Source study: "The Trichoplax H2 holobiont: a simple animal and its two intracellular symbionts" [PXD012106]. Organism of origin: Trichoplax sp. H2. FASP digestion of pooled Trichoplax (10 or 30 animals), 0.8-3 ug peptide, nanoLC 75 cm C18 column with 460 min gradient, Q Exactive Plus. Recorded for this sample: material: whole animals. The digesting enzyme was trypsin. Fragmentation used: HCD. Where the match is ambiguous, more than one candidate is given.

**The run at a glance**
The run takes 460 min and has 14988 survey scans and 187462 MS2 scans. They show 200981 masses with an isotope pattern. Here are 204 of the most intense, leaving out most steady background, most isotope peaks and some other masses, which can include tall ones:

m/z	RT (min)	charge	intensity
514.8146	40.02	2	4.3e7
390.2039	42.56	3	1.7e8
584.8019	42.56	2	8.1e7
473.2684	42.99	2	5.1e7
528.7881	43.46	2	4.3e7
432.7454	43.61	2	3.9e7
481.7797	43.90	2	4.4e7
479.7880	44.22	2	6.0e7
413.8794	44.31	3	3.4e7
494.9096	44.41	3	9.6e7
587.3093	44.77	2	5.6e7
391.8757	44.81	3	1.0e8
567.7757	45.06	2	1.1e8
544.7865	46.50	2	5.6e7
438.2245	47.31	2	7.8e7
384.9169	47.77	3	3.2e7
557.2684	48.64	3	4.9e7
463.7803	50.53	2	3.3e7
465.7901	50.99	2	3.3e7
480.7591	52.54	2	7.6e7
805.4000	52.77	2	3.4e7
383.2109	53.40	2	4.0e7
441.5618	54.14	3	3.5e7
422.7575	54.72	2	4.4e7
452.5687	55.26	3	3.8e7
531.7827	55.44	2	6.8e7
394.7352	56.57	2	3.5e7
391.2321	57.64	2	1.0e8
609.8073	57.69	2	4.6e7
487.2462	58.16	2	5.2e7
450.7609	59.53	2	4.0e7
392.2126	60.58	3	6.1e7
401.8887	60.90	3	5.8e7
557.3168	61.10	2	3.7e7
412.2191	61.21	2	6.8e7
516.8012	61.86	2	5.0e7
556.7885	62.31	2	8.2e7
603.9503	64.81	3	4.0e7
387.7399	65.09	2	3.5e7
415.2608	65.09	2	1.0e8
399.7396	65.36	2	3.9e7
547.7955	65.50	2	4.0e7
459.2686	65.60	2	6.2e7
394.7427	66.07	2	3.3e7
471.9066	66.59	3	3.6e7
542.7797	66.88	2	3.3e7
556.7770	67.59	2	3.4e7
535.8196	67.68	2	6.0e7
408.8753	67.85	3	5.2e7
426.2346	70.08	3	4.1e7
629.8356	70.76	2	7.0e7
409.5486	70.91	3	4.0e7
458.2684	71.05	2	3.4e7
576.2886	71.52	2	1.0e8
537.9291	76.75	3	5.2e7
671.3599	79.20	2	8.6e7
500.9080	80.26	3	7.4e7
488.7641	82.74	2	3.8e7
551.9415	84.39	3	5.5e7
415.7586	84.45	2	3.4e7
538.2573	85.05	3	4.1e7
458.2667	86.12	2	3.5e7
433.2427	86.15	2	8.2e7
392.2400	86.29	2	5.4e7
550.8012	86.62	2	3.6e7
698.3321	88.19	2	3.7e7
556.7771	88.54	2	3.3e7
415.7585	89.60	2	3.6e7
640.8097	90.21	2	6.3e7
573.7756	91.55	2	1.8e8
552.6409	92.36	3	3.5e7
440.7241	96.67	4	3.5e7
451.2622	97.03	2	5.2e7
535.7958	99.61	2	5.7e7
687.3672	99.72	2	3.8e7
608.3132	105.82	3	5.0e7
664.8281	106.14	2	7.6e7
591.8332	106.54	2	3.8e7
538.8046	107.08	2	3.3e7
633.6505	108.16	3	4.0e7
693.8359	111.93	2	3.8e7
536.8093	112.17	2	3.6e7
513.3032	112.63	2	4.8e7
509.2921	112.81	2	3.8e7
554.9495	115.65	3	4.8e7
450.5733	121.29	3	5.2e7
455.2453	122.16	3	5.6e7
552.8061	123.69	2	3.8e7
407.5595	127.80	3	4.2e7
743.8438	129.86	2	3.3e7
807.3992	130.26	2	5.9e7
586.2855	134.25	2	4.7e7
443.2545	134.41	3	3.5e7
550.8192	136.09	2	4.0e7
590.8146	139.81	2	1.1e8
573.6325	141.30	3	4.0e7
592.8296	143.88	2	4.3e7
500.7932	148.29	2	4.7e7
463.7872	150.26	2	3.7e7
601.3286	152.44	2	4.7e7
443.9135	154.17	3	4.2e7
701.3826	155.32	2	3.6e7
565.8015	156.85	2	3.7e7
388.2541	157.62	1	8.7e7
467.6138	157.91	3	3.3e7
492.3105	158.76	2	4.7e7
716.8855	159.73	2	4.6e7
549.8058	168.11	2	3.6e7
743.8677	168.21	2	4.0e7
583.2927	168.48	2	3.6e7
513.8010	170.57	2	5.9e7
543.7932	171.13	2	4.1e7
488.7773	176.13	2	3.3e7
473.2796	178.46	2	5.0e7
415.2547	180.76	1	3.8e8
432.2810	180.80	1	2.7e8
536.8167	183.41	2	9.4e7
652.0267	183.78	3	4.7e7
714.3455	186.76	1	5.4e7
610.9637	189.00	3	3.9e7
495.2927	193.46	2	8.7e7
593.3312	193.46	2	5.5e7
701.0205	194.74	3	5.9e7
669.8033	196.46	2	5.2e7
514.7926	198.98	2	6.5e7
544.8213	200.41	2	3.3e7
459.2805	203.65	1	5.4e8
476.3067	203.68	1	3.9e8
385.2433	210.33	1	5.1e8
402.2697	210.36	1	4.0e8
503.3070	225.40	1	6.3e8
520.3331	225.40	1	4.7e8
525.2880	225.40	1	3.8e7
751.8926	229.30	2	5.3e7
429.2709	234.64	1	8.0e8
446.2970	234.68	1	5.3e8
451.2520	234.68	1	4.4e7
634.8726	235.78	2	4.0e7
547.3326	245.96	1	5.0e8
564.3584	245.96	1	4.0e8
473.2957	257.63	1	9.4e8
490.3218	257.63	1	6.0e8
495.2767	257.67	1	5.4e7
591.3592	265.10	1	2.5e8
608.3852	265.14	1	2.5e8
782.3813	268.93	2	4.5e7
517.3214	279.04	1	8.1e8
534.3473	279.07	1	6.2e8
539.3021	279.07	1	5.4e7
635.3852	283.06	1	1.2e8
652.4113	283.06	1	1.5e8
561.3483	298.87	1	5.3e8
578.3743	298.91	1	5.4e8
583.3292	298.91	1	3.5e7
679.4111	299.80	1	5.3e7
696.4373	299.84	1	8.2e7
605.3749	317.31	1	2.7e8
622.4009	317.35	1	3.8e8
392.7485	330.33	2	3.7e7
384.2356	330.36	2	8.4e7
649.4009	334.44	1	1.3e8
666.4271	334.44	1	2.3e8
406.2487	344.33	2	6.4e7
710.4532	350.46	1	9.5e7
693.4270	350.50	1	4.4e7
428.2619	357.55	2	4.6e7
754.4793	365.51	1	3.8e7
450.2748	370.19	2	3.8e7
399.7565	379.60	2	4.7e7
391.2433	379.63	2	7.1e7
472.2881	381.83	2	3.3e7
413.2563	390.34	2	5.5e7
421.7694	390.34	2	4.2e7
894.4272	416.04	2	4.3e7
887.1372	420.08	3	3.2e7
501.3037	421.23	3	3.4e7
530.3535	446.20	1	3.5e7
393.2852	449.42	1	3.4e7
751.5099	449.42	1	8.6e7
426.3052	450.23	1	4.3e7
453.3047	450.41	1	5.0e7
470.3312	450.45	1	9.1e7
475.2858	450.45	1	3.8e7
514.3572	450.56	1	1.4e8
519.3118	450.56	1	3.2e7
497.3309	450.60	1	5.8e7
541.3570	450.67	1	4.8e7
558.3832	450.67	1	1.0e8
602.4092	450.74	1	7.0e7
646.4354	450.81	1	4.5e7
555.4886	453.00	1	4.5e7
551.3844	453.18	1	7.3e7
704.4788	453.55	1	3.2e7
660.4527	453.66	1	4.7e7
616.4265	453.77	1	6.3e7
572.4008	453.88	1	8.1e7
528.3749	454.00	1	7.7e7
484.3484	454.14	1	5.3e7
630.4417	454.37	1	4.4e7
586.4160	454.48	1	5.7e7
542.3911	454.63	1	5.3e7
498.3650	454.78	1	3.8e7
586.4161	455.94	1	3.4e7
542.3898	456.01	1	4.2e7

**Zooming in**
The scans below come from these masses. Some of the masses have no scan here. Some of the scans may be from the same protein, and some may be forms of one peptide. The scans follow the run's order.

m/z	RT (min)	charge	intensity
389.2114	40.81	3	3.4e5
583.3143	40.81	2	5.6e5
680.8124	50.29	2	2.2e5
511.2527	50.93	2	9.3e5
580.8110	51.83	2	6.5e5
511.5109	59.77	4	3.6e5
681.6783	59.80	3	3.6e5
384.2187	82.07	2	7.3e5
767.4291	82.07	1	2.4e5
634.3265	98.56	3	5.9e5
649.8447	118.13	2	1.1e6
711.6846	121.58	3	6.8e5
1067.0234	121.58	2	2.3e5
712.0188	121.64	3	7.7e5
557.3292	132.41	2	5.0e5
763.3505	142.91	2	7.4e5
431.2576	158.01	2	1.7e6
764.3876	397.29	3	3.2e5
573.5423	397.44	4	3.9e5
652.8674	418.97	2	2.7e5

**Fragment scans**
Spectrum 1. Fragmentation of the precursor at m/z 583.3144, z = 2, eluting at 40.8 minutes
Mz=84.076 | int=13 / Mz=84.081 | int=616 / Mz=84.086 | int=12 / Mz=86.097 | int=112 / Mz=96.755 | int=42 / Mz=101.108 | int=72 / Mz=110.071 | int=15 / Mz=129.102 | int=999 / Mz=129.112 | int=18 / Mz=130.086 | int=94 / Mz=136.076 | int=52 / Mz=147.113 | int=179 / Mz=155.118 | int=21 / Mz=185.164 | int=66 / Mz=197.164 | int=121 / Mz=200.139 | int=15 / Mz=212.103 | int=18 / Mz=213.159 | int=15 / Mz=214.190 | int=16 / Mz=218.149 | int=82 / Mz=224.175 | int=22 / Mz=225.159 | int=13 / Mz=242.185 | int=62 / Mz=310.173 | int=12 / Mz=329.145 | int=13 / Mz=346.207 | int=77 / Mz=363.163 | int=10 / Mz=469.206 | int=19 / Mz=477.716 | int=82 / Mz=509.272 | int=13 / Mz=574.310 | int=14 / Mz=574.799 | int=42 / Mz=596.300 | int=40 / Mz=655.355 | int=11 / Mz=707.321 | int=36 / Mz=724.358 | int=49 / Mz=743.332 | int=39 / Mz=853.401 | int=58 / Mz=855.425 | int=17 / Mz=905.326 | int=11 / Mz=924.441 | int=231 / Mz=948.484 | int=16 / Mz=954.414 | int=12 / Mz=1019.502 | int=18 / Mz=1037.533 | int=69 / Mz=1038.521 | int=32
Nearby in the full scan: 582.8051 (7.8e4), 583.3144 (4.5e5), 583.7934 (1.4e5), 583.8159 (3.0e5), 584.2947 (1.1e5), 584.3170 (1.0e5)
Call: KIAEQSYGAAK, 0.99
Peak identities: {"84.081": "imm. K-NH3", "86.097": "imm. L/I", "101.108": "a1", "129.102": "y1-H2O", "130.086": "y1-NH3", "136.076": "imm. Y", "147.113": "y1", "200.139": "y2-H2O", "214.190": "a2", "218.149": "y2", "224.175": "b2-H2O", "225.159": "b2-NH3", "242.185": "b2", "329.145": "AEQ internal", "346.207": "y4", "363.163": "YGAA internal", "509.272": "y5", "574.310": "precursor-H2O 2+", "574.799": "precursor-NH3 2+", "596.300": "y6", "724.358": "y7", "853.401": "y8", "924.441": "y9", "948.484": "b9", "1019.502": "b10", "1037.533": "y10"}

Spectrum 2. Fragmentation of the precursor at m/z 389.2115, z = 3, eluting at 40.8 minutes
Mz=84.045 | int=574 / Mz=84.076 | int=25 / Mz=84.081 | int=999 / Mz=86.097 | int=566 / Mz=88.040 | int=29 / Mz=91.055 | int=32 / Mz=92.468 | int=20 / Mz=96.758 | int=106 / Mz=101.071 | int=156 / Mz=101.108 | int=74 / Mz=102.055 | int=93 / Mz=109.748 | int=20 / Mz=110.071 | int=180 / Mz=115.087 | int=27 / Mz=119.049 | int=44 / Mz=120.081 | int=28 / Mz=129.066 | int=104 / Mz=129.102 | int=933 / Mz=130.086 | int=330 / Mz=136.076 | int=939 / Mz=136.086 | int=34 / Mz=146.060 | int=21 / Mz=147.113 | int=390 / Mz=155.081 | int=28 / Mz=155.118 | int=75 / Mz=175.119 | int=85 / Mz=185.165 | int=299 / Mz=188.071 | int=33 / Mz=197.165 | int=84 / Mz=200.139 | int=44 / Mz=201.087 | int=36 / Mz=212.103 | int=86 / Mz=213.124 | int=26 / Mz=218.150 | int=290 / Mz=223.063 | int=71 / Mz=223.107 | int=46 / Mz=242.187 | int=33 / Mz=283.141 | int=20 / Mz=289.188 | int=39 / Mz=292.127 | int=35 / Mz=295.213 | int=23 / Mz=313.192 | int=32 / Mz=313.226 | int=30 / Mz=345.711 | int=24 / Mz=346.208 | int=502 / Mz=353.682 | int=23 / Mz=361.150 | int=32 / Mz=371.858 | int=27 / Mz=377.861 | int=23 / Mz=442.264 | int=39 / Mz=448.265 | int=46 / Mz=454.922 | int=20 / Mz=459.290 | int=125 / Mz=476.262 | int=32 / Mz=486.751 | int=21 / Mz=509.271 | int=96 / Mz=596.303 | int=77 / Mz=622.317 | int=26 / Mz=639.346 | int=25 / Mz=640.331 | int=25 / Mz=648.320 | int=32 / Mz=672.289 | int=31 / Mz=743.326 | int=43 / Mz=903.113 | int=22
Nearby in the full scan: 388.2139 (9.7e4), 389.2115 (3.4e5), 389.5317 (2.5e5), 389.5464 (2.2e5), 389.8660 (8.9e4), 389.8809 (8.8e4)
Same neutral mass as scan 1, in a different charge state and at about the same time. Recurring here: scan 1's b2, y1, y2, y4, y5 and y6.
Call: KIAEQSYGAAK, 0.99
Peak identities: {"84.045": "imm. E-H2O", "84.081": "imm. K-NH3", "86.097": "imm. L/I", "101.071": "imm. Q", "101.108": "a1", "102.055": "imm. E", "129.066": "GA internal", "129.102": "y1-H2O", "130.086": "y1-NH3", "136.076": "imm. Y", "147.113": "y1", "200.139": "y2-H2O", "201.087": "AE internal", "213.124": "b4-NH3 2+", "218.150": "y2", "242.187": "b2", "289.188": "y3", "292.127": "YGA internal", "295.213": "b3-H2O", "313.226": "b3", "346.208": "y4", "353.682": "y7-H2O 2+", "442.264": "b4", "509.271": "y5", "596.303": "y6", "639.346": "b6-H2O", "640.331": "b6-NH3"}

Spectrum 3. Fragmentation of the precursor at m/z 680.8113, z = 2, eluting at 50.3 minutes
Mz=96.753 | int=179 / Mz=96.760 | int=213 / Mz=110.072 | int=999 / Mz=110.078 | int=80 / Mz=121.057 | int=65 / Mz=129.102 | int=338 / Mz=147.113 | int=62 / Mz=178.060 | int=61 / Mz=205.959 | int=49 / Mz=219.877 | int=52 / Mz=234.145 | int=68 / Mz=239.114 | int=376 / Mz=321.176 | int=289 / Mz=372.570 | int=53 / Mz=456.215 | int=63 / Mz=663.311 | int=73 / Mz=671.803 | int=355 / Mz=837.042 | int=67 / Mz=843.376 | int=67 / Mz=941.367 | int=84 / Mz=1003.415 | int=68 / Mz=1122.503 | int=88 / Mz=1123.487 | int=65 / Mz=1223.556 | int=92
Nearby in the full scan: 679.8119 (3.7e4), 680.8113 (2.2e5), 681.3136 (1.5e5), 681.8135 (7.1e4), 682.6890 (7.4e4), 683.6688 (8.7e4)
Call: HTC[Carbamidomethyl]DLAENVSSK, 0.99
Peak identities: {"110.072": "imm. H", "129.102": "y1-H2O", "147.113": "y1", "234.145": "y2", "239.114": "b2", "321.176": "y3", "671.803": "precursor-H2O 2+", "941.367": "b8", "1122.503": "y10", "1223.556": "y11"}

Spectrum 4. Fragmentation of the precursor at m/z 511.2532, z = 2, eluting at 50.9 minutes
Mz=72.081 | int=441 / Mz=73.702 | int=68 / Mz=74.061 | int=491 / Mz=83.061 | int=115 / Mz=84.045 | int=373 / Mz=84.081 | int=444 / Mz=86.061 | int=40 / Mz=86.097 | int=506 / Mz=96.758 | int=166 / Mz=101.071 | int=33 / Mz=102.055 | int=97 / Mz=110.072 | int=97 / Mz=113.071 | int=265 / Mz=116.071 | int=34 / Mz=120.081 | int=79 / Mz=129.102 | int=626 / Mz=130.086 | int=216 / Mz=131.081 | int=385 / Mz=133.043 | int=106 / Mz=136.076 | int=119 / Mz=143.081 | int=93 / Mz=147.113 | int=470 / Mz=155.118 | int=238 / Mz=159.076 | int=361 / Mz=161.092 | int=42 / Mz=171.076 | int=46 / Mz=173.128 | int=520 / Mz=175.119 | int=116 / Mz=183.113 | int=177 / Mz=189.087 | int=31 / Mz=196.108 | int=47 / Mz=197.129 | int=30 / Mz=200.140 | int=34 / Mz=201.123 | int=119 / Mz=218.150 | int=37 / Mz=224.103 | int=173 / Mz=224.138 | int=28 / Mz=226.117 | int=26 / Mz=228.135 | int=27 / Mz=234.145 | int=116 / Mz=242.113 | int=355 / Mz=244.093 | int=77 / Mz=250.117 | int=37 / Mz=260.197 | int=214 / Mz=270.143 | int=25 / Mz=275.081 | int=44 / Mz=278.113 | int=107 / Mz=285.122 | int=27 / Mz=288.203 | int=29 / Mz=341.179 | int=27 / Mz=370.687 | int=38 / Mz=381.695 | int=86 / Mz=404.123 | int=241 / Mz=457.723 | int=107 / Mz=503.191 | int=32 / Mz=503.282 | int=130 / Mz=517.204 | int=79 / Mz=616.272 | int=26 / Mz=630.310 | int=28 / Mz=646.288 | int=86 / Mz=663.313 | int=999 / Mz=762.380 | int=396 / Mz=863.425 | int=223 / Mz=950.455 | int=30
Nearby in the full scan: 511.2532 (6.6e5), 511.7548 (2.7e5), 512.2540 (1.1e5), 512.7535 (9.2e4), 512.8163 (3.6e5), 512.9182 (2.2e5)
Call: ASTVC[Carbamidomethyl]NEIK, 0.99
Peak identities: {"72.081": "imm. V", "74.061": "imm. T", "84.045": "imm. E-H2O", "84.081": "imm. K-NH3", "86.097": "imm. L/I", "102.055": "imm. E", "129.102": "y1-H2O", "130.086": "y1-NH3", "131.081": "a2", "133.043": "imm. C(cam)", "147.113": "y1", "159.076": "b2", "161.092": "ST-CO internal", "171.076": "ST-H2O internal", "173.128": "TV-CO internal", "183.113": "TV-H2O internal", "189.087": "ST internal", "201.123": "TV internal", "242.113": "b3-H2O", "244.093": "NE internal", "260.197": "y2", "275.081": "C[Carbamidomethyl]N internal", "341.179": "b4-H2O", "381.695": "y6 2+", "404.123": "C[Carbamidomethyl]NE internal", "503.191": "VC[Carbamidomethyl]NE internal", "503.282": "y4", "517.204": "C[Carbamidomethyl]NEI internal", "646.288": "y5-NH3", "663.313": "y5", "762.380": "y6", "863.425": "y7", "950.455": "y8"}

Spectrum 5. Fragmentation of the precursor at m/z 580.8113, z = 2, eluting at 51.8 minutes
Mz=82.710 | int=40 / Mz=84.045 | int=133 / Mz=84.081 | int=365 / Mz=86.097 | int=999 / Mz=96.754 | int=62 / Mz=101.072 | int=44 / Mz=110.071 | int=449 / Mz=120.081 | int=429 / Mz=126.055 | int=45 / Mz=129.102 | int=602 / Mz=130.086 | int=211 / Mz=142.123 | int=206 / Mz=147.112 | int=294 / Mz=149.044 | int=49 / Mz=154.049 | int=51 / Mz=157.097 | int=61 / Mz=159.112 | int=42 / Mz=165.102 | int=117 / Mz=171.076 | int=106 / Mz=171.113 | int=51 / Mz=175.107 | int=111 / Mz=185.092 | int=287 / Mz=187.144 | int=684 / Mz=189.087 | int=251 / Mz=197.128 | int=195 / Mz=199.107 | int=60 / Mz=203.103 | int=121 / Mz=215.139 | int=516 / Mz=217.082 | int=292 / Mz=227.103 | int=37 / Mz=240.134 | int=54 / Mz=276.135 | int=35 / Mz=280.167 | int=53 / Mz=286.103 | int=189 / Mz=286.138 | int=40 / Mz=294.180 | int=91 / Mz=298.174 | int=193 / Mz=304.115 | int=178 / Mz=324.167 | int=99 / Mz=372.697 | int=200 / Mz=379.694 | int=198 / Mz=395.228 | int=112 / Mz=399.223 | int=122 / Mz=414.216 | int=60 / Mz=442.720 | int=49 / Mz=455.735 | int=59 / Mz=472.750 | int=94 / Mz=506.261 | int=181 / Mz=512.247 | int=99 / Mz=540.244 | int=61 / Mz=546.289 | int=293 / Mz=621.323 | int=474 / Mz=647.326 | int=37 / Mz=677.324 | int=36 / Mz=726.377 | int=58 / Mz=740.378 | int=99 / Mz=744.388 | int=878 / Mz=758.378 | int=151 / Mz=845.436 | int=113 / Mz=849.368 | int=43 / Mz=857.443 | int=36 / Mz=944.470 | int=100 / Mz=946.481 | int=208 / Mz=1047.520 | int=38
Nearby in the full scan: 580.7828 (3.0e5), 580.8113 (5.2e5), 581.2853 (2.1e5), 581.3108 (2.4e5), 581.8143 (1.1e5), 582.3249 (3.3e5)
Call: ITTTPTPTSNK, 0.99
Peak identities: {"84.081": "imm. K-NH3", "86.097": "imm. L/I", "129.102": "y1-H2O", "130.086": "y1-NH3", "147.112": "y1", "171.076": "TS-H2O internal", "171.113": "TP-CO internal", "175.107": "TT-CO internal", "185.092": "TT-H2O internal", "187.144": "a2", "189.087": "TS internal", "197.128": "b2-H2O", "199.107": "TP internal", "203.103": "TT internal", "215.139": "b2", "286.138": "PTS internal", "298.174": "b3-H2O", "324.167": "y6 2+", "372.697": "y7 2+", "399.223": "b4-H2O", "414.216": "y8-H2O 2+", "546.289": "y5", "647.326": "y6", "726.377": "y7-H2O", "744.388": "y7", "845.436": "y8", "946.481": "y9", "1047.520": "y10"}
Likely also present: SESVHPETFK/2 at m/z 580.78, with b2 217.082, y2 294.180, b3 304.115, y3 395.228, b5 540.244, y5 621.323, y6 758.378

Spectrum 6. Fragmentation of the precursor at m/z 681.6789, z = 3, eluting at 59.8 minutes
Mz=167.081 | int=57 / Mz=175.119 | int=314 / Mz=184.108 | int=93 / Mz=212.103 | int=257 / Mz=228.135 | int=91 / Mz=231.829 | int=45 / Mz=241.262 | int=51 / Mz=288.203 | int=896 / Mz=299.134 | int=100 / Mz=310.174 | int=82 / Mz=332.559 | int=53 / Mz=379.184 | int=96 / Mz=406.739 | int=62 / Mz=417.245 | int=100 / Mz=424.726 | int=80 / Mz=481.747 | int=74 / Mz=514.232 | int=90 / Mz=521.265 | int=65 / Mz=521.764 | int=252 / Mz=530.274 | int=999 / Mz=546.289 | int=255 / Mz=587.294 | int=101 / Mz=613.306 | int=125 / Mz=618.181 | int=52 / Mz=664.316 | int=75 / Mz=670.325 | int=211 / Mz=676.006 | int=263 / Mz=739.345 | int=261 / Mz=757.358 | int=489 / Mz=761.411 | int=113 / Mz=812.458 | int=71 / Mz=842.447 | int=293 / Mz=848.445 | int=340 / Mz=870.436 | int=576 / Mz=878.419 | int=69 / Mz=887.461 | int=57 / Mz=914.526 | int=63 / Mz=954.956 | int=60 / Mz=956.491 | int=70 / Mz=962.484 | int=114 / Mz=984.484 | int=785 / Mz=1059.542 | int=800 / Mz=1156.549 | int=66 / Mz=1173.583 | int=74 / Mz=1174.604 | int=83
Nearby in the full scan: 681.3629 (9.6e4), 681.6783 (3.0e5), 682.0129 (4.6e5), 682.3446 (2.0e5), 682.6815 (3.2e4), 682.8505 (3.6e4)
Call: NRNEVGSINPNSSKEEIR, 0.99
Peak identities: {"175.119": "y1", "184.108": "NP-CO internal", "212.103": "NP internal", "228.135": "IN internal", "288.203": "y2", "299.134": "PNS internal", "379.184": "b7 2+", "417.245": "y3", "424.726": "y7 2+", "481.747": "y8 2+", "514.232": "b4", "521.265": "y9-H2O 2+", "521.764": "y9-NH3 2+", "530.274": "y9 2+", "546.289": "y4", "587.294": "y10 2+", "613.306": "b5", "670.325": "b6", "676.006": "precursor-NH3 3+", "739.345": "b7-H2O", "757.358": "b7", "761.411": "y6", "842.447": "a8", "848.445": "y7", "870.436": "b8", "878.419": "b16 2+", "956.491": "a9", "962.484": "y8", "984.484": "b9", "1059.542": "y9", "1156.549": "y10-NH3", "1173.583": "y10"}

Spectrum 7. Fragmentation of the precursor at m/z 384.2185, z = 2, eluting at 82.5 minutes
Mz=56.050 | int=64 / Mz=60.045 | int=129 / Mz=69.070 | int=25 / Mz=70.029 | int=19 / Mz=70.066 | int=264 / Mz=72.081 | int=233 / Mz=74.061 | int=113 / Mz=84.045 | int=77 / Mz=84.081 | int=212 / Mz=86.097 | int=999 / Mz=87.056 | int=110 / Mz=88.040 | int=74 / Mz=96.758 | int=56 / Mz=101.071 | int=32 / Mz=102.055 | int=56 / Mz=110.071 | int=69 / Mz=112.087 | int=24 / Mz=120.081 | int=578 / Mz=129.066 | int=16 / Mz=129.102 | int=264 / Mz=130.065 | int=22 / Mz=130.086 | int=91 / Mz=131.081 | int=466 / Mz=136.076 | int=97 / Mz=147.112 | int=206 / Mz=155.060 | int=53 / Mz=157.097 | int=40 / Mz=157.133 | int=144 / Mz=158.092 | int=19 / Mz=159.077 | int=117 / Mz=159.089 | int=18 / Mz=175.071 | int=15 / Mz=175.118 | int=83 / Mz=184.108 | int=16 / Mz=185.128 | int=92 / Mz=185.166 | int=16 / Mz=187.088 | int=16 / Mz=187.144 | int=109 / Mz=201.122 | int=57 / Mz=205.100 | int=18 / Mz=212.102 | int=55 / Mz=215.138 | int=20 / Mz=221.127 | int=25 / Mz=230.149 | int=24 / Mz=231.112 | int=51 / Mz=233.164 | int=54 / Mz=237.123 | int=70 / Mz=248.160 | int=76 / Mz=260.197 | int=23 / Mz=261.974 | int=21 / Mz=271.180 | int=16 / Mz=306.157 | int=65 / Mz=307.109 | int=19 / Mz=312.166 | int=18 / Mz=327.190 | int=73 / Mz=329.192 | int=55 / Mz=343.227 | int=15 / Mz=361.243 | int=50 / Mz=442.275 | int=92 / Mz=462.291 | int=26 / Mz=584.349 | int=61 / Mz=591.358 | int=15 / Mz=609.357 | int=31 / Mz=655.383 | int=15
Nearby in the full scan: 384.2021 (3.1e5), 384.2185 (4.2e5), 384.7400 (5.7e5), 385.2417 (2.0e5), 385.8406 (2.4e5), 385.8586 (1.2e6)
Call: SAFTLTK, 0.99
Peak identities: {"60.045": "a1", "74.061": "imm. T", "84.081": "imm. K-NH3", "86.097": "imm. L/I", "120.081": "imm. F", "129.102": "y1-H2O", "130.086": "y1-NH3", "131.081": "a2", "147.112": "y1", "159.077": "b2", "187.144": "TL-CO internal", "215.138": "TL internal", "230.149": "y2-H2O", "248.160": "y2", "361.243": "y3", "462.291": "y4", "609.357": "y5"}
Likely also present: IAAAIPGR/2 at m/z 384.74, with y1 175.118, b2 185.128, y3 329.192, y4 442.275, y6 584.349, y7 655.383

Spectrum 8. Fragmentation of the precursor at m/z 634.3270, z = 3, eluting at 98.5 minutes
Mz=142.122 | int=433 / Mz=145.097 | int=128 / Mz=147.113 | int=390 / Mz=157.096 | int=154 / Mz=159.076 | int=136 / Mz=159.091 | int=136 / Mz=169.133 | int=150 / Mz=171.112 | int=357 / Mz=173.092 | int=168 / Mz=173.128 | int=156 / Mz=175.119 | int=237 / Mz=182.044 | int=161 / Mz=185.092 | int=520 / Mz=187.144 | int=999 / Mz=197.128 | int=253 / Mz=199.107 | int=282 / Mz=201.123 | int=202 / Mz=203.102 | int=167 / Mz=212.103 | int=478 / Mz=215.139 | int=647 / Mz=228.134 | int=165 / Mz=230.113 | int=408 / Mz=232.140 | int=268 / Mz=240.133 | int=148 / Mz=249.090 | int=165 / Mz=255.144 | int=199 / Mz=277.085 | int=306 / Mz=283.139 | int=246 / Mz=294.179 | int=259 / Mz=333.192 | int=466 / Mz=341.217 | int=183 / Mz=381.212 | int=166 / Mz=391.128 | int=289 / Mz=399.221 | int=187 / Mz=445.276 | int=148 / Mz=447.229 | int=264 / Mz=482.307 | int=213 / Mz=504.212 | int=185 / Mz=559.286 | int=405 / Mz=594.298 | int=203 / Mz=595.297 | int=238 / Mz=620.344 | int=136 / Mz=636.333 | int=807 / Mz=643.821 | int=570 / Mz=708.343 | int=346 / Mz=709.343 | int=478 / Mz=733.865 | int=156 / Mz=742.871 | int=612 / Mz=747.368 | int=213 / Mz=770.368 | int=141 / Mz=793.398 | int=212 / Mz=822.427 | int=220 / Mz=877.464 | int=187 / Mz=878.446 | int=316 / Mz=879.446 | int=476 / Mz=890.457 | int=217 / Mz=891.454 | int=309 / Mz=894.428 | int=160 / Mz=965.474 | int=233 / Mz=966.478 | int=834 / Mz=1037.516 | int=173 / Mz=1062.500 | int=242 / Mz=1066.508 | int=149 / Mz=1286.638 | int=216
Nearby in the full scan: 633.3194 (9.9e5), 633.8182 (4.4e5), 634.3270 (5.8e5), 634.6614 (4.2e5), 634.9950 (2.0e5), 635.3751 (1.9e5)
Compared with scan 5, this peptide measures about 740.35 Da heavier. Recurring here: that scan's b2 and y1. Shifted by that mass, divided by the ion's charge: that scan's y5 to 1286.638 (y11 here), y7 2+ to 742.871 (y13 2+ here).
Call: ITTTPTPTSNKAEPEWK, 0.99
Peak identities: {"147.113": "y1", "159.091": "imm. W", "187.144": "a2", "197.128": "b2-H2O", "215.139": "b2", "333.192": "y2", "399.221": "b4-H2O", "559.286": "y4", "595.297": "y10 2+", "643.821": "y11 2+", "733.865": "y13-H2O 2+", "742.871": "y13 2+", "793.398": "y14 2+", "1286.638": "y11"}

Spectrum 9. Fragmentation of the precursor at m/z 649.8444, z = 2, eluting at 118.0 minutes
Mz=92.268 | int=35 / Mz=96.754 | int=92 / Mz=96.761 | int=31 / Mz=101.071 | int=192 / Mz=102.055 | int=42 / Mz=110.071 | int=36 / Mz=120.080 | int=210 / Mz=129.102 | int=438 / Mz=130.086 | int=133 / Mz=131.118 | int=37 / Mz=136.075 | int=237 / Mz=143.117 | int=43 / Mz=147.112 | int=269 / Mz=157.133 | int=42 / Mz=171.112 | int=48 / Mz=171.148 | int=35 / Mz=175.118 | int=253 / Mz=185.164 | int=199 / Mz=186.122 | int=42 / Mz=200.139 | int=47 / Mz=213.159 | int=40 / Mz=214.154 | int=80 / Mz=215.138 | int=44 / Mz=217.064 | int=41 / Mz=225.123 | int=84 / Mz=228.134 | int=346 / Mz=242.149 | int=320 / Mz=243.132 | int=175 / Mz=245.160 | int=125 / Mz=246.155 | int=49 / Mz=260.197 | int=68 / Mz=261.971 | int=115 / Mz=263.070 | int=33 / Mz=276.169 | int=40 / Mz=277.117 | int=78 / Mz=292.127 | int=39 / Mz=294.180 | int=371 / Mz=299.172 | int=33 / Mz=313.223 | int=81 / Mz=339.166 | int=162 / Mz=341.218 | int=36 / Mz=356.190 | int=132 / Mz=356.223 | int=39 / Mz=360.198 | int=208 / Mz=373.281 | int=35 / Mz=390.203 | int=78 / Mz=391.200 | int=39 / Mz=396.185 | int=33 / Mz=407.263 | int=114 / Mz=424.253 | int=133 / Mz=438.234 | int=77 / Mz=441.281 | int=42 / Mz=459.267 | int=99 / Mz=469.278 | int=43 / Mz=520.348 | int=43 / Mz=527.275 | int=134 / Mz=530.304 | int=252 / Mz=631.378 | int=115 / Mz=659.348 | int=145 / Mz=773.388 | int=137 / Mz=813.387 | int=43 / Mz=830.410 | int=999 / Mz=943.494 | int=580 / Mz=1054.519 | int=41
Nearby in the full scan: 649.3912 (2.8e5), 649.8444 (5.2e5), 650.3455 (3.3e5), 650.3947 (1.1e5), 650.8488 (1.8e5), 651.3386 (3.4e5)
Call: GGLQLGNEAVNAR, 0.99
Peak identities: {"101.071": "imm. Q", "102.055": "imm. E", "143.117": "GL-CO internal", "171.112": "GL internal", "175.118": "y1", "200.139": "a3", "214.154": "LQ-CO internal", "228.134": "b3", "242.149": "LQ internal", "246.155": "y2", "299.172": "GLQ internal", "339.166": "b4-NH3", "356.190": "b4", "360.198": "y3", "441.281": "a5", "459.267": "y4", "469.278": "b5", "527.275": "y10-H2O 2+", "530.304": "y5", "659.348": "y6", "773.388": "y7", "813.387": "y8-NH3", "830.410": "y8", "943.494": "y9", "1054.519": "y10-NH3"}

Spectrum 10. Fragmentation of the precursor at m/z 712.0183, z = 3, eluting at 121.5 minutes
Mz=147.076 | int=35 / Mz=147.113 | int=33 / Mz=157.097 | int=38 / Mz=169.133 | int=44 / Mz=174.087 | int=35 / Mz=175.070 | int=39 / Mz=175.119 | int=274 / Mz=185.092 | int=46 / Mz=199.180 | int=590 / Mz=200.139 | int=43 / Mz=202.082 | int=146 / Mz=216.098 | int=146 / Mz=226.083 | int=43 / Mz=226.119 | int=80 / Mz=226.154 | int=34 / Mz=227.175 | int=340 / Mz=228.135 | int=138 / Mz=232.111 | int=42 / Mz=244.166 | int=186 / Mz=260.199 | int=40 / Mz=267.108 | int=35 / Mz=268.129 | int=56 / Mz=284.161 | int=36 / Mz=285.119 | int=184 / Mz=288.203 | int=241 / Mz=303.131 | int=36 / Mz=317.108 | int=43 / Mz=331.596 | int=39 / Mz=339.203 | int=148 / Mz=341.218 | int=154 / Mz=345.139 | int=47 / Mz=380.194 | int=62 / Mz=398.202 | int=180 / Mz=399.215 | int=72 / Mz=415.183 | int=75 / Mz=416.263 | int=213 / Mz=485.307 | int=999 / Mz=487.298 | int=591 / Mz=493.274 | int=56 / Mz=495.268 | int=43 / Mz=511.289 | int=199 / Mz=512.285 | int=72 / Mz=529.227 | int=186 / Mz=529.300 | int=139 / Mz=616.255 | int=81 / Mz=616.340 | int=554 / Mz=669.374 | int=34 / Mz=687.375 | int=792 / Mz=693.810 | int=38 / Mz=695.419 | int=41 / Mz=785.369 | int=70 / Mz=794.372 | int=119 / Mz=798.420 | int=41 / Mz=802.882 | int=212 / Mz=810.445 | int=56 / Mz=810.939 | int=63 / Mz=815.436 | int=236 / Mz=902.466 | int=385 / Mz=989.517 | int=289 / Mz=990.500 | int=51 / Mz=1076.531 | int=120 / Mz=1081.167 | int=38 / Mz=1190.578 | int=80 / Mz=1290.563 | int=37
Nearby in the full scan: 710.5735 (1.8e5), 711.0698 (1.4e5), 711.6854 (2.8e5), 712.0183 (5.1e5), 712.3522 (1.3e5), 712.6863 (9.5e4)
Call: ILNSTPSTENSSSQAEAQLR at M+1, 0.99
Peak identities: {"147.076": "SS-CO internal", "157.097": "PS-CO internal", "174.087": "NS-CO internal", "175.070": "SS internal", "175.119": "y1", "185.092": "PS internal", "199.180": "a2", "200.139": "LN-CO internal", "202.082": "NS internal", "216.098": "SQ internal", "227.175": "b2", "228.135": "LN internal", "285.119": "NST-H2O internal", "288.203": "y2", "303.131": "NST internal", "341.218": "b3", "345.139": "TEN internal", "399.215": "y7-H2O 2+", "415.183": "PSTE internal", "416.263": "y3", "487.298": "y4", "511.289": "b5-H2O", "529.227": "PSTEN internal", "529.300": "b5", "616.255": "PSTENS internal", "616.340": "y5", "669.374": "y6-H2O", "687.375": "y6", "794.372": "y15-NH3 2+", "802.882": "y15 2+", "815.436": "y7", "902.466": "y8", "1076.531": "y10", "1190.578": "y11"}

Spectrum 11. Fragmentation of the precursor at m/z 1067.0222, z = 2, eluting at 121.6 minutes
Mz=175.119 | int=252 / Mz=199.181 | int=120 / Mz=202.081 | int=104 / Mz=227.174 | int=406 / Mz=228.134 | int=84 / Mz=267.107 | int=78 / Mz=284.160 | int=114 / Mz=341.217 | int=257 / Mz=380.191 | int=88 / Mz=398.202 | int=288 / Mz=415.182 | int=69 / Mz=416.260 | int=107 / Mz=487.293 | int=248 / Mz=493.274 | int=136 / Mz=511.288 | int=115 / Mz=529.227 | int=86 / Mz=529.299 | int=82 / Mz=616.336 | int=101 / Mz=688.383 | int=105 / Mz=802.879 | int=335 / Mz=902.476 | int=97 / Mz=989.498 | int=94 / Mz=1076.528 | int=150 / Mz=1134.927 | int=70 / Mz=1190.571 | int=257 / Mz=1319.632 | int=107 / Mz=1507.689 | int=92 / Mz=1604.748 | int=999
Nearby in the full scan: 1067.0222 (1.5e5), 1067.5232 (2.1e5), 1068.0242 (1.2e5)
Call: ILNSTPSTENSSSQAEAQLR, 0.99
Peak identities: {"175.119": "y1", "199.181": "a2", "202.081": "NS internal", "227.174": "b2", "228.134": "LN internal", "341.217": "b3", "415.182": "PSTE internal", "416.260": "y3", "487.293": "y4", "511.288": "b5-H2O", "529.227": "PSTEN internal", "529.299": "b5", "616.336": "y5", "802.879": "y15 2+", "902.476": "y8", "989.498": "y9", "1076.528": "y10", "1190.571": "y11", "1319.632": "y12", "1507.689": "y14", "1604.748": "y15"}

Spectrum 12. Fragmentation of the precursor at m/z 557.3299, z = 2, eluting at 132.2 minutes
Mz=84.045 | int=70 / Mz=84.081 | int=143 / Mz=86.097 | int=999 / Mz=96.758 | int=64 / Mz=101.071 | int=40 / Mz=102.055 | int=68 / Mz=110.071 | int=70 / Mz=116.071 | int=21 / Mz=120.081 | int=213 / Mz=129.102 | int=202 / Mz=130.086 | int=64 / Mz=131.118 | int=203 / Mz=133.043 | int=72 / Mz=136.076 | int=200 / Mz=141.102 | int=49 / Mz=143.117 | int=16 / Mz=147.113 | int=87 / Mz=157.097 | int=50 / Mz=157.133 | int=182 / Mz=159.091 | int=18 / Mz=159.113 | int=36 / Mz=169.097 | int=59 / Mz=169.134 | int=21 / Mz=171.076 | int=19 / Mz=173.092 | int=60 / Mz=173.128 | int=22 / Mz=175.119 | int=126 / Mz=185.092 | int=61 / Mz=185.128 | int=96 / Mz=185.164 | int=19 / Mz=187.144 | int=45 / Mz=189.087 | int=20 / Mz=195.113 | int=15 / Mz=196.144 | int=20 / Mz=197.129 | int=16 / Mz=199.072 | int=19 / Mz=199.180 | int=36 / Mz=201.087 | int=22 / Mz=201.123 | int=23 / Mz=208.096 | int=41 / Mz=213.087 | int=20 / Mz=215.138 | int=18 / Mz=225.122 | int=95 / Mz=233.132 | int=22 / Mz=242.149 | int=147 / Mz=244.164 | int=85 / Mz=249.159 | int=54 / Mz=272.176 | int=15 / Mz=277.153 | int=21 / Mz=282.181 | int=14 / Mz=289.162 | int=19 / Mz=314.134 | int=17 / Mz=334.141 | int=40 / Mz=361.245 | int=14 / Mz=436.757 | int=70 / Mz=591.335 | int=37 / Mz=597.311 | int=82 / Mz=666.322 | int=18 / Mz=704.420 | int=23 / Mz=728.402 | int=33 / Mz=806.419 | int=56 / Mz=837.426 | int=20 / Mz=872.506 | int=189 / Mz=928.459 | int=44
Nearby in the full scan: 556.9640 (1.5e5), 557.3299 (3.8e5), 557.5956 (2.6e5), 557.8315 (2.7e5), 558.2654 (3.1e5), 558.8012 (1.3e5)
Call: LQPALTETIK, 0.99
Peak identities: {"84.045": "imm. E-H2O", "84.081": "imm. K-NH3", "86.097": "imm. L/I", "101.071": "imm. Q", "102.055": "imm. E", "129.102": "y1-H2O", "130.086": "y1-NH3", "147.113": "y1", "225.122": "b2-NH3", "242.149": "b2", "282.181": "PAL internal", "361.245": "y3", "436.757": "y8 2+", "591.335": "y5", "704.420": "y6", "837.426": "b8-NH3", "872.506": "y8"}

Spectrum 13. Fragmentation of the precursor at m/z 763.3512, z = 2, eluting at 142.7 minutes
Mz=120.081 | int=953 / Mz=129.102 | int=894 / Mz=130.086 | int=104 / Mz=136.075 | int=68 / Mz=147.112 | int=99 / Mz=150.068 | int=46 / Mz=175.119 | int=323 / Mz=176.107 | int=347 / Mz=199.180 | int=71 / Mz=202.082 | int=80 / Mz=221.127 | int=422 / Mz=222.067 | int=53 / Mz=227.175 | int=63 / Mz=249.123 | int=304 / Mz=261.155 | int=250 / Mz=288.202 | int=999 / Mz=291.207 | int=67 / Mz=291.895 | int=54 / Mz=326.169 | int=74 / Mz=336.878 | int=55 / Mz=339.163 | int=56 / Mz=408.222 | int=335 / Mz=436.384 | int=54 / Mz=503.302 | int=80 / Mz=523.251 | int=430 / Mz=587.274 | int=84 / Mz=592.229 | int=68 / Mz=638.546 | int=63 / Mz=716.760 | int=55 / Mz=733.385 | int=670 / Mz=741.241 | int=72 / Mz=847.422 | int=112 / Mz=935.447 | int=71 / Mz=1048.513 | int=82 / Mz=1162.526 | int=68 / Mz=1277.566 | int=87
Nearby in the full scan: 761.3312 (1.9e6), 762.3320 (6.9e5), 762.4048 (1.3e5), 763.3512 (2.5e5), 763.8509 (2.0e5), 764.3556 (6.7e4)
Call: FTDNNSNPIDFNK, 0.99
Peak identities: {"120.081": "imm. F", "129.102": "y1-H2O", "130.086": "y1-NH3", "147.112": "y1", "202.082": "NS internal", "221.127": "a2", "249.123": "b2", "261.155": "y2", "326.169": "PID internal", "408.222": "y3", "523.251": "y4", "592.229": "b5", "733.385": "y6", "847.422": "y7", "1048.513": "y9", "1162.526": "y10", "1277.566": "y11"}

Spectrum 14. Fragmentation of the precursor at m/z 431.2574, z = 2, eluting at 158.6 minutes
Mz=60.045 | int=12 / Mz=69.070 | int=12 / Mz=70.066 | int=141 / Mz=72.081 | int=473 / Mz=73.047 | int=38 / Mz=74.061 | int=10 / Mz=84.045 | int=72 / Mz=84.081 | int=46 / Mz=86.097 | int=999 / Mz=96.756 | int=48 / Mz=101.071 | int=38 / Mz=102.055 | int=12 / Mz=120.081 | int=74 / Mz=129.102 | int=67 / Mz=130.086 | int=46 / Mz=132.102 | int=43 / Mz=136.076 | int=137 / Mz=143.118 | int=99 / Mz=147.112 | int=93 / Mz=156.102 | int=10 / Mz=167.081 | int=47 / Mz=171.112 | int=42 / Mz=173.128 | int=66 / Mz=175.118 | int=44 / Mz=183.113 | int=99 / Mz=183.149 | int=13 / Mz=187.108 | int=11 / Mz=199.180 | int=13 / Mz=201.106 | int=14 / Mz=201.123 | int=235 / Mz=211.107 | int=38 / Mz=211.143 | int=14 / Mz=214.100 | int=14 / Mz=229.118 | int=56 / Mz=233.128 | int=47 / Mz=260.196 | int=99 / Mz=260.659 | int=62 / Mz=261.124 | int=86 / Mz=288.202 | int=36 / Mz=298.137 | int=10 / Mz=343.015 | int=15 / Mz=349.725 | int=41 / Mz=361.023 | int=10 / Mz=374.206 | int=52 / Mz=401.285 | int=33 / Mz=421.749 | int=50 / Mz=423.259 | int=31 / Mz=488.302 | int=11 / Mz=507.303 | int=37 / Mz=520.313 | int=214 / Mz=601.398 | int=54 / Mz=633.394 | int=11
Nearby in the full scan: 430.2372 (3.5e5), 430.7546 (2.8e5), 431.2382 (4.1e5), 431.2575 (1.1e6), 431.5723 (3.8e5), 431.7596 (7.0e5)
Call: EVLPYLK, 0.80; else something unlisted, 0.20
Peak identities: {"70.066": "imm. P", "72.081": "imm. V", "84.045": "imm. E-H2O", "84.081": "imm. K-NH3", "86.097": "imm. L/I", "102.055": "a1", "129.102": "y1-H2O", "130.086": "y1-NH3", "136.076": "imm. Y", "147.112": "y1", "183.149": "LP-CO internal", "201.123": "a2", "211.107": "b2-H2O", "211.143": "LP internal", "229.118": "b2", "233.128": "PY-CO internal", "260.196": "y2", "260.659": "y4 2+", "261.124": "PY internal", "374.206": "LPY internal", "423.259": "y3", "520.313": "y4", "633.394": "y5"}

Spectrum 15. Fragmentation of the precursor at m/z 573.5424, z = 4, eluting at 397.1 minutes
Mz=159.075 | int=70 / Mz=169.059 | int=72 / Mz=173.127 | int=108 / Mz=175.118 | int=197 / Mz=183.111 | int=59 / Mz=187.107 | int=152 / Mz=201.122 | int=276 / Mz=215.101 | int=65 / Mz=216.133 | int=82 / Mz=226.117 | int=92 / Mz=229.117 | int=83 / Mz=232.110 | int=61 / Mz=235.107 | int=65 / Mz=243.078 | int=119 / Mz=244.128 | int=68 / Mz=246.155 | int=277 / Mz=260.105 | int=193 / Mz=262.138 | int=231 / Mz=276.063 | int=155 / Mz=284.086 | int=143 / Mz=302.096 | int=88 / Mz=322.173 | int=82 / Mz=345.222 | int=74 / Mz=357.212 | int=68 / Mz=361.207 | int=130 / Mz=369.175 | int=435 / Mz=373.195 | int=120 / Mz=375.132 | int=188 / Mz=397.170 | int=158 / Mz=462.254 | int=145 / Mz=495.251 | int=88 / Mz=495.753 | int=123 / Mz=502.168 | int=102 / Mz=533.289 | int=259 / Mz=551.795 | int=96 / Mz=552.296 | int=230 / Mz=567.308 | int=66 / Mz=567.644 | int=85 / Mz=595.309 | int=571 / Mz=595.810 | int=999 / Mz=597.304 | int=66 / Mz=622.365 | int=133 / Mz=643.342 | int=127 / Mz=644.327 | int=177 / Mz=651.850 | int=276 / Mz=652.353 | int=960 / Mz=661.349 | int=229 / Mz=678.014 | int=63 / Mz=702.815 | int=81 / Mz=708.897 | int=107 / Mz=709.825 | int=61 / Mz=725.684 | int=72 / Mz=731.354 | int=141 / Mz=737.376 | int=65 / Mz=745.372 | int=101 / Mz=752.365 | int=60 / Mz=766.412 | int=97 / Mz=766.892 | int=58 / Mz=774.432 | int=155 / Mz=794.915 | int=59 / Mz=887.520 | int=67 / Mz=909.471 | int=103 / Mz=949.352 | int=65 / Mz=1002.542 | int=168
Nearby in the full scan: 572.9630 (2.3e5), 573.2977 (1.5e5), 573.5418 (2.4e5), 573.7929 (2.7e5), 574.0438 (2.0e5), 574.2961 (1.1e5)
Call: VC[Carbamidomethyl]DVSKEDDIKDLIQATVDK, 0.99
Peak identities: {"232.110": "a2", "244.128": "y2-H2O", "260.105": "b2", "262.138": "y2", "322.173": "y6-H2O 2+", "357.212": "DIK internal", "361.207": "y3", "375.132": "b3", "462.254": "y4", "533.289": "y5", "622.365": "y11 2+", "643.342": "y6-H2O", "661.349": "y6", "678.014": "y18 3+", "702.815": "b12 2+", "731.354": "y19 3+", "774.432": "y7", "887.520": "y8", "909.471": "y16 2+", "1002.542": "y9"}

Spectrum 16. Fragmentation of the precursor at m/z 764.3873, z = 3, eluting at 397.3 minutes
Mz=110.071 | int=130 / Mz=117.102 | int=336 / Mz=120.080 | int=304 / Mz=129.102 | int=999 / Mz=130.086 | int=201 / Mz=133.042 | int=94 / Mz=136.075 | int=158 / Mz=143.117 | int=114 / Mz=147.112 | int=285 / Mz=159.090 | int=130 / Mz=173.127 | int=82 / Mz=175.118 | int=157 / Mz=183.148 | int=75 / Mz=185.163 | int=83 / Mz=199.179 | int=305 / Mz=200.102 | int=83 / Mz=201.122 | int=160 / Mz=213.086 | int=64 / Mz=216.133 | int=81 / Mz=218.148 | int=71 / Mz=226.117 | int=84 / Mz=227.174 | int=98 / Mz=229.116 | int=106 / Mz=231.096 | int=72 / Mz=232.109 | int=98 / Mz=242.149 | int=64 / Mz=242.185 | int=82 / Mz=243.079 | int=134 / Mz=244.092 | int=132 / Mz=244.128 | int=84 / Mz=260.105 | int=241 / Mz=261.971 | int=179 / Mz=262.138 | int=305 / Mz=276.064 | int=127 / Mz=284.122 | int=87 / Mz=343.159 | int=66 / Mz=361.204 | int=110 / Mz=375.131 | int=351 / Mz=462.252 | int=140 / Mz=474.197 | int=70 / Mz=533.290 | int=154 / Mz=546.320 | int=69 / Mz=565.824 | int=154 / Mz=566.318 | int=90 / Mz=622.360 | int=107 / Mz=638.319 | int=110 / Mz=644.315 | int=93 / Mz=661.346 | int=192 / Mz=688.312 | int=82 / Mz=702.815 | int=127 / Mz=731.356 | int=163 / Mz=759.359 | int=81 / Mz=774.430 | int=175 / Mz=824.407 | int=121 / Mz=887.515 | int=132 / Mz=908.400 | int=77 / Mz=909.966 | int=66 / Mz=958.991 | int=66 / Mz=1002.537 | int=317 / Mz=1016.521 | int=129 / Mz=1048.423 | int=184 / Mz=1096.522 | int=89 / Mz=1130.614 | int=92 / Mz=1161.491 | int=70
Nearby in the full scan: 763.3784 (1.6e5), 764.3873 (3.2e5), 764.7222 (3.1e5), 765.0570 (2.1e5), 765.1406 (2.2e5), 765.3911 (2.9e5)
Same neutral mass as scan 15, at another charge and at about the same time. The peaks in common include that scan's y4, y5, y6, y7, y8, y9, y11 2+ and y19 3+.
Call: VC[Carbamidomethyl]DVSKEDDIKDLIQATVDK, 0.99
Peak identities: {"129.102": "y1-H2O", "130.086": "y1-NH3", "133.042": "imm. C(cam)", "147.112": "y1", "173.127": "TV-CO internal", "199.179": "LI-CO internal", "200.102": "QA internal", "201.122": "TV internal", "216.133": "SK internal", "227.174": "LI internal", "229.116": "DI internal", "232.109": "a2", "242.149": "IQ internal", "242.185": "IK internal", "244.128": "y2-H2O", "260.105": "b2", "262.138": "y2", "276.064": "C[Carbamidomethyl]D internal", "361.204": "y3", "375.131": "b3", "462.252": "y4", "474.197": "b4", "533.290": "y5", "565.824": "y10 2+", "622.360": "y11 2+", "644.315": "y6-NH3", "661.346": "y6", "702.815": "b12 2+", "731.356": "y19 3+", "759.359": "b13 2+", "774.430": "y7", "887.515": "y8", "1002.537": "y9", "1016.521": "y18 2+", "1048.423": "b9", "1096.522": "y19 2+", "1161.491": "b10"}

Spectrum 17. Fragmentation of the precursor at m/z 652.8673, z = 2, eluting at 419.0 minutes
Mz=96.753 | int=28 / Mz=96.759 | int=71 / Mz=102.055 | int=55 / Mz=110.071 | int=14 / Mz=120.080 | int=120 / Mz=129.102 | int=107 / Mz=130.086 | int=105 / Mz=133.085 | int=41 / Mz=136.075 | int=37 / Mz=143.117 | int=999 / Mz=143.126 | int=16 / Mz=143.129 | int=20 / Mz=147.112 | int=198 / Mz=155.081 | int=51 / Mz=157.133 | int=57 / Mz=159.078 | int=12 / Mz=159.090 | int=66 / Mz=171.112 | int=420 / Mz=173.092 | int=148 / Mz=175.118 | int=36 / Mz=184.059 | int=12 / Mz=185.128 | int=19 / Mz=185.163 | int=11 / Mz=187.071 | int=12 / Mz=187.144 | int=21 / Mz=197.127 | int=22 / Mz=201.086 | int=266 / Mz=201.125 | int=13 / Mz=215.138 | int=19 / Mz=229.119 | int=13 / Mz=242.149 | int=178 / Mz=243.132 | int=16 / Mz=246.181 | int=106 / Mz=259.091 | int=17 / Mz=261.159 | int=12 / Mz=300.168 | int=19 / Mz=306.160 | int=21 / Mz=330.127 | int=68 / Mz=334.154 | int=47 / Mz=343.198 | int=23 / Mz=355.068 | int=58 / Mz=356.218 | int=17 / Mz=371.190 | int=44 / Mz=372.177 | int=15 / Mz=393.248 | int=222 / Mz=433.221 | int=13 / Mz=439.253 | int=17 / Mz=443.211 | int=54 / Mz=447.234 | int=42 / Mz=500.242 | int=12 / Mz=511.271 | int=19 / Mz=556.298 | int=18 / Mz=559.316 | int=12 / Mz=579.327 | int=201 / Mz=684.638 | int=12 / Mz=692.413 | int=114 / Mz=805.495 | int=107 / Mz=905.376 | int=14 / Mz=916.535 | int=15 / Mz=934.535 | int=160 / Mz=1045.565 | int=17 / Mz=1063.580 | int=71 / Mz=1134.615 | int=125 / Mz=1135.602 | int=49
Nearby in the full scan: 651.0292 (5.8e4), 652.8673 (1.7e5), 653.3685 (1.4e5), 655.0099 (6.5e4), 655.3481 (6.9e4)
Call: GIAEELLWFVK, 0.99
Peak identities: {"102.055": "imm. E", "120.080": "imm. F", "129.102": "y1-H2O", "130.086": "y1-NH3", "143.117": "a2", "147.112": "y1", "157.133": "IA-CO internal", "159.090": "imm. W", "171.112": "b2", "173.092": "AE-CO internal", "185.128": "IA internal", "201.086": "AE internal", "215.138": "EL-CO internal", "242.149": "b3", "243.132": "EL internal", "246.181": "y2", "259.091": "EE internal", "300.168": "LW internal", "306.160": "WF-CO internal", "330.127": "AEE internal", "334.154": "WF internal", "343.198": "a4", "356.218": "ELL internal", "371.190": "b4", "372.177": "EEL internal", "393.248": "y3", "433.221": "WFV internal", "443.211": "IAEE internal", "579.327": "y4", "692.413": "y5", "805.495": "y6", "916.535": "y7-H2O", "934.535": "y7", "1045.565": "y8-H2O", "1063.580": "y8", "1134.615": "y9"}

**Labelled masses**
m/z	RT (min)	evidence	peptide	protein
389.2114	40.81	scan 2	KIAEQSYGAAK	SH3 domain-containing protein (B3S5L2)
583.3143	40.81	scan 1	KIAEQSYGAAK	SH3 domain-containing protein (B3S5L2)
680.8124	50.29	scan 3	HTC[Carbamidomethyl]DLAENVSSK	Conserved oligomeric Golgi complex subunit 4 (B3RJG5)
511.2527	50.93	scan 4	ASTVC[Carbamidomethyl]NEIK	SH3 domain-containing protein (B3S5L2)
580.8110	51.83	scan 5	ITTTPTPTSNK	SH3 domain-containing protein (B3S5L2)
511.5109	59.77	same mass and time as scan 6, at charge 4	NRNEVGSINPNSSKEEIR	SH3 domain-containing protein (B3S5L2)
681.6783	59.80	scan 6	NRNEVGSINPNSSKEEIR	SH3 domain-containing protein (B3S5L2)
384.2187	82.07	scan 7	SAFTLTK	Dehydrogenase/reductase SDR family member 4 (B3S7M7)
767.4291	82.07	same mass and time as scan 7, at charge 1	SAFTLTK	Dehydrogenase/reductase SDR family member 4 (B3S7M7)
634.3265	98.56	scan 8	ITTTPTPTSNKAEPEWK	SH3 domain-containing protein (B3S5L2)
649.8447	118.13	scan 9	GGLQLGNEAVNAR	SH3 domain-containing protein (B3S5L2)
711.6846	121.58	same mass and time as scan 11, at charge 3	ILNSTPSTENSSSQAEAQLR	SH3 domain-containing protein (B3S5L2)
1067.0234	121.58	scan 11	ILNSTPSTENSSSQAEAQLR	SH3 domain-containing protein (B3S5L2)
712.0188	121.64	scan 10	ILNSTPSTENSSSQAEAQLR at M+1	SH3 domain-containing protein (B3S5L2)
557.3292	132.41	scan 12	LQPALTETIK	Conserved oligomeric Golgi complex subunit 4 (B3RJG5)
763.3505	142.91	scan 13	FTDNNSNPIDFNK	SH3 domain-containing protein (B3S5L2)
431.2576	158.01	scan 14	EVLPYLK (uncertain)	Dehydrogenase/reductase SDR family member 4 (B3S7M7), if the peptide is right
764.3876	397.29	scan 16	VC[Carbamidomethyl]DVSKEDDIKDLIQATVDK	Dehydrogenase/reductase SDR family member 4 (B3S7M7)
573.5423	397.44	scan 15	VC[Carbamidomethyl]DVSKEDDIKDLIQATVDK	Dehydrogenase/reductase SDR family member 4 (B3S7M7)
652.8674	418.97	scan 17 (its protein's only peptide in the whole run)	GIAEELLWFVK	Thymidylate synthase (B3RLB4) (rests on one peptide)

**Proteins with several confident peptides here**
- Scans 1, 2, 4, 5, 6, 8, 9, 10, 11 and 13: 8 peptides of SH3 domain-containing protein (TRIADDRAFT_59503, B3S5L2, Trichoplax adhaerens). These scans cover residues 53-76, 212-220, 332-344, 824-841, 924-940 and 1009-1028 of its 1305 residues.
- Scans 3 and 12: 2 peptides of Conserved oligomeric Golgi complex subunit 4 (TRIADDRAFT_19977, B3RJG5, Trichoplax adhaerens). These scans cover residues 45-56 and 482-491 of its 737 residues.
- Scans 7, 15 and 16: 2 peptides of Dehydrogenase/reductase SDR family member 4 (TRIADDRAFT_60225, B3S7M7, Trichoplax adhaerens). These scans cover residues 65-84 and 121-127 of its 254 residues. Scan 14 may belong here too.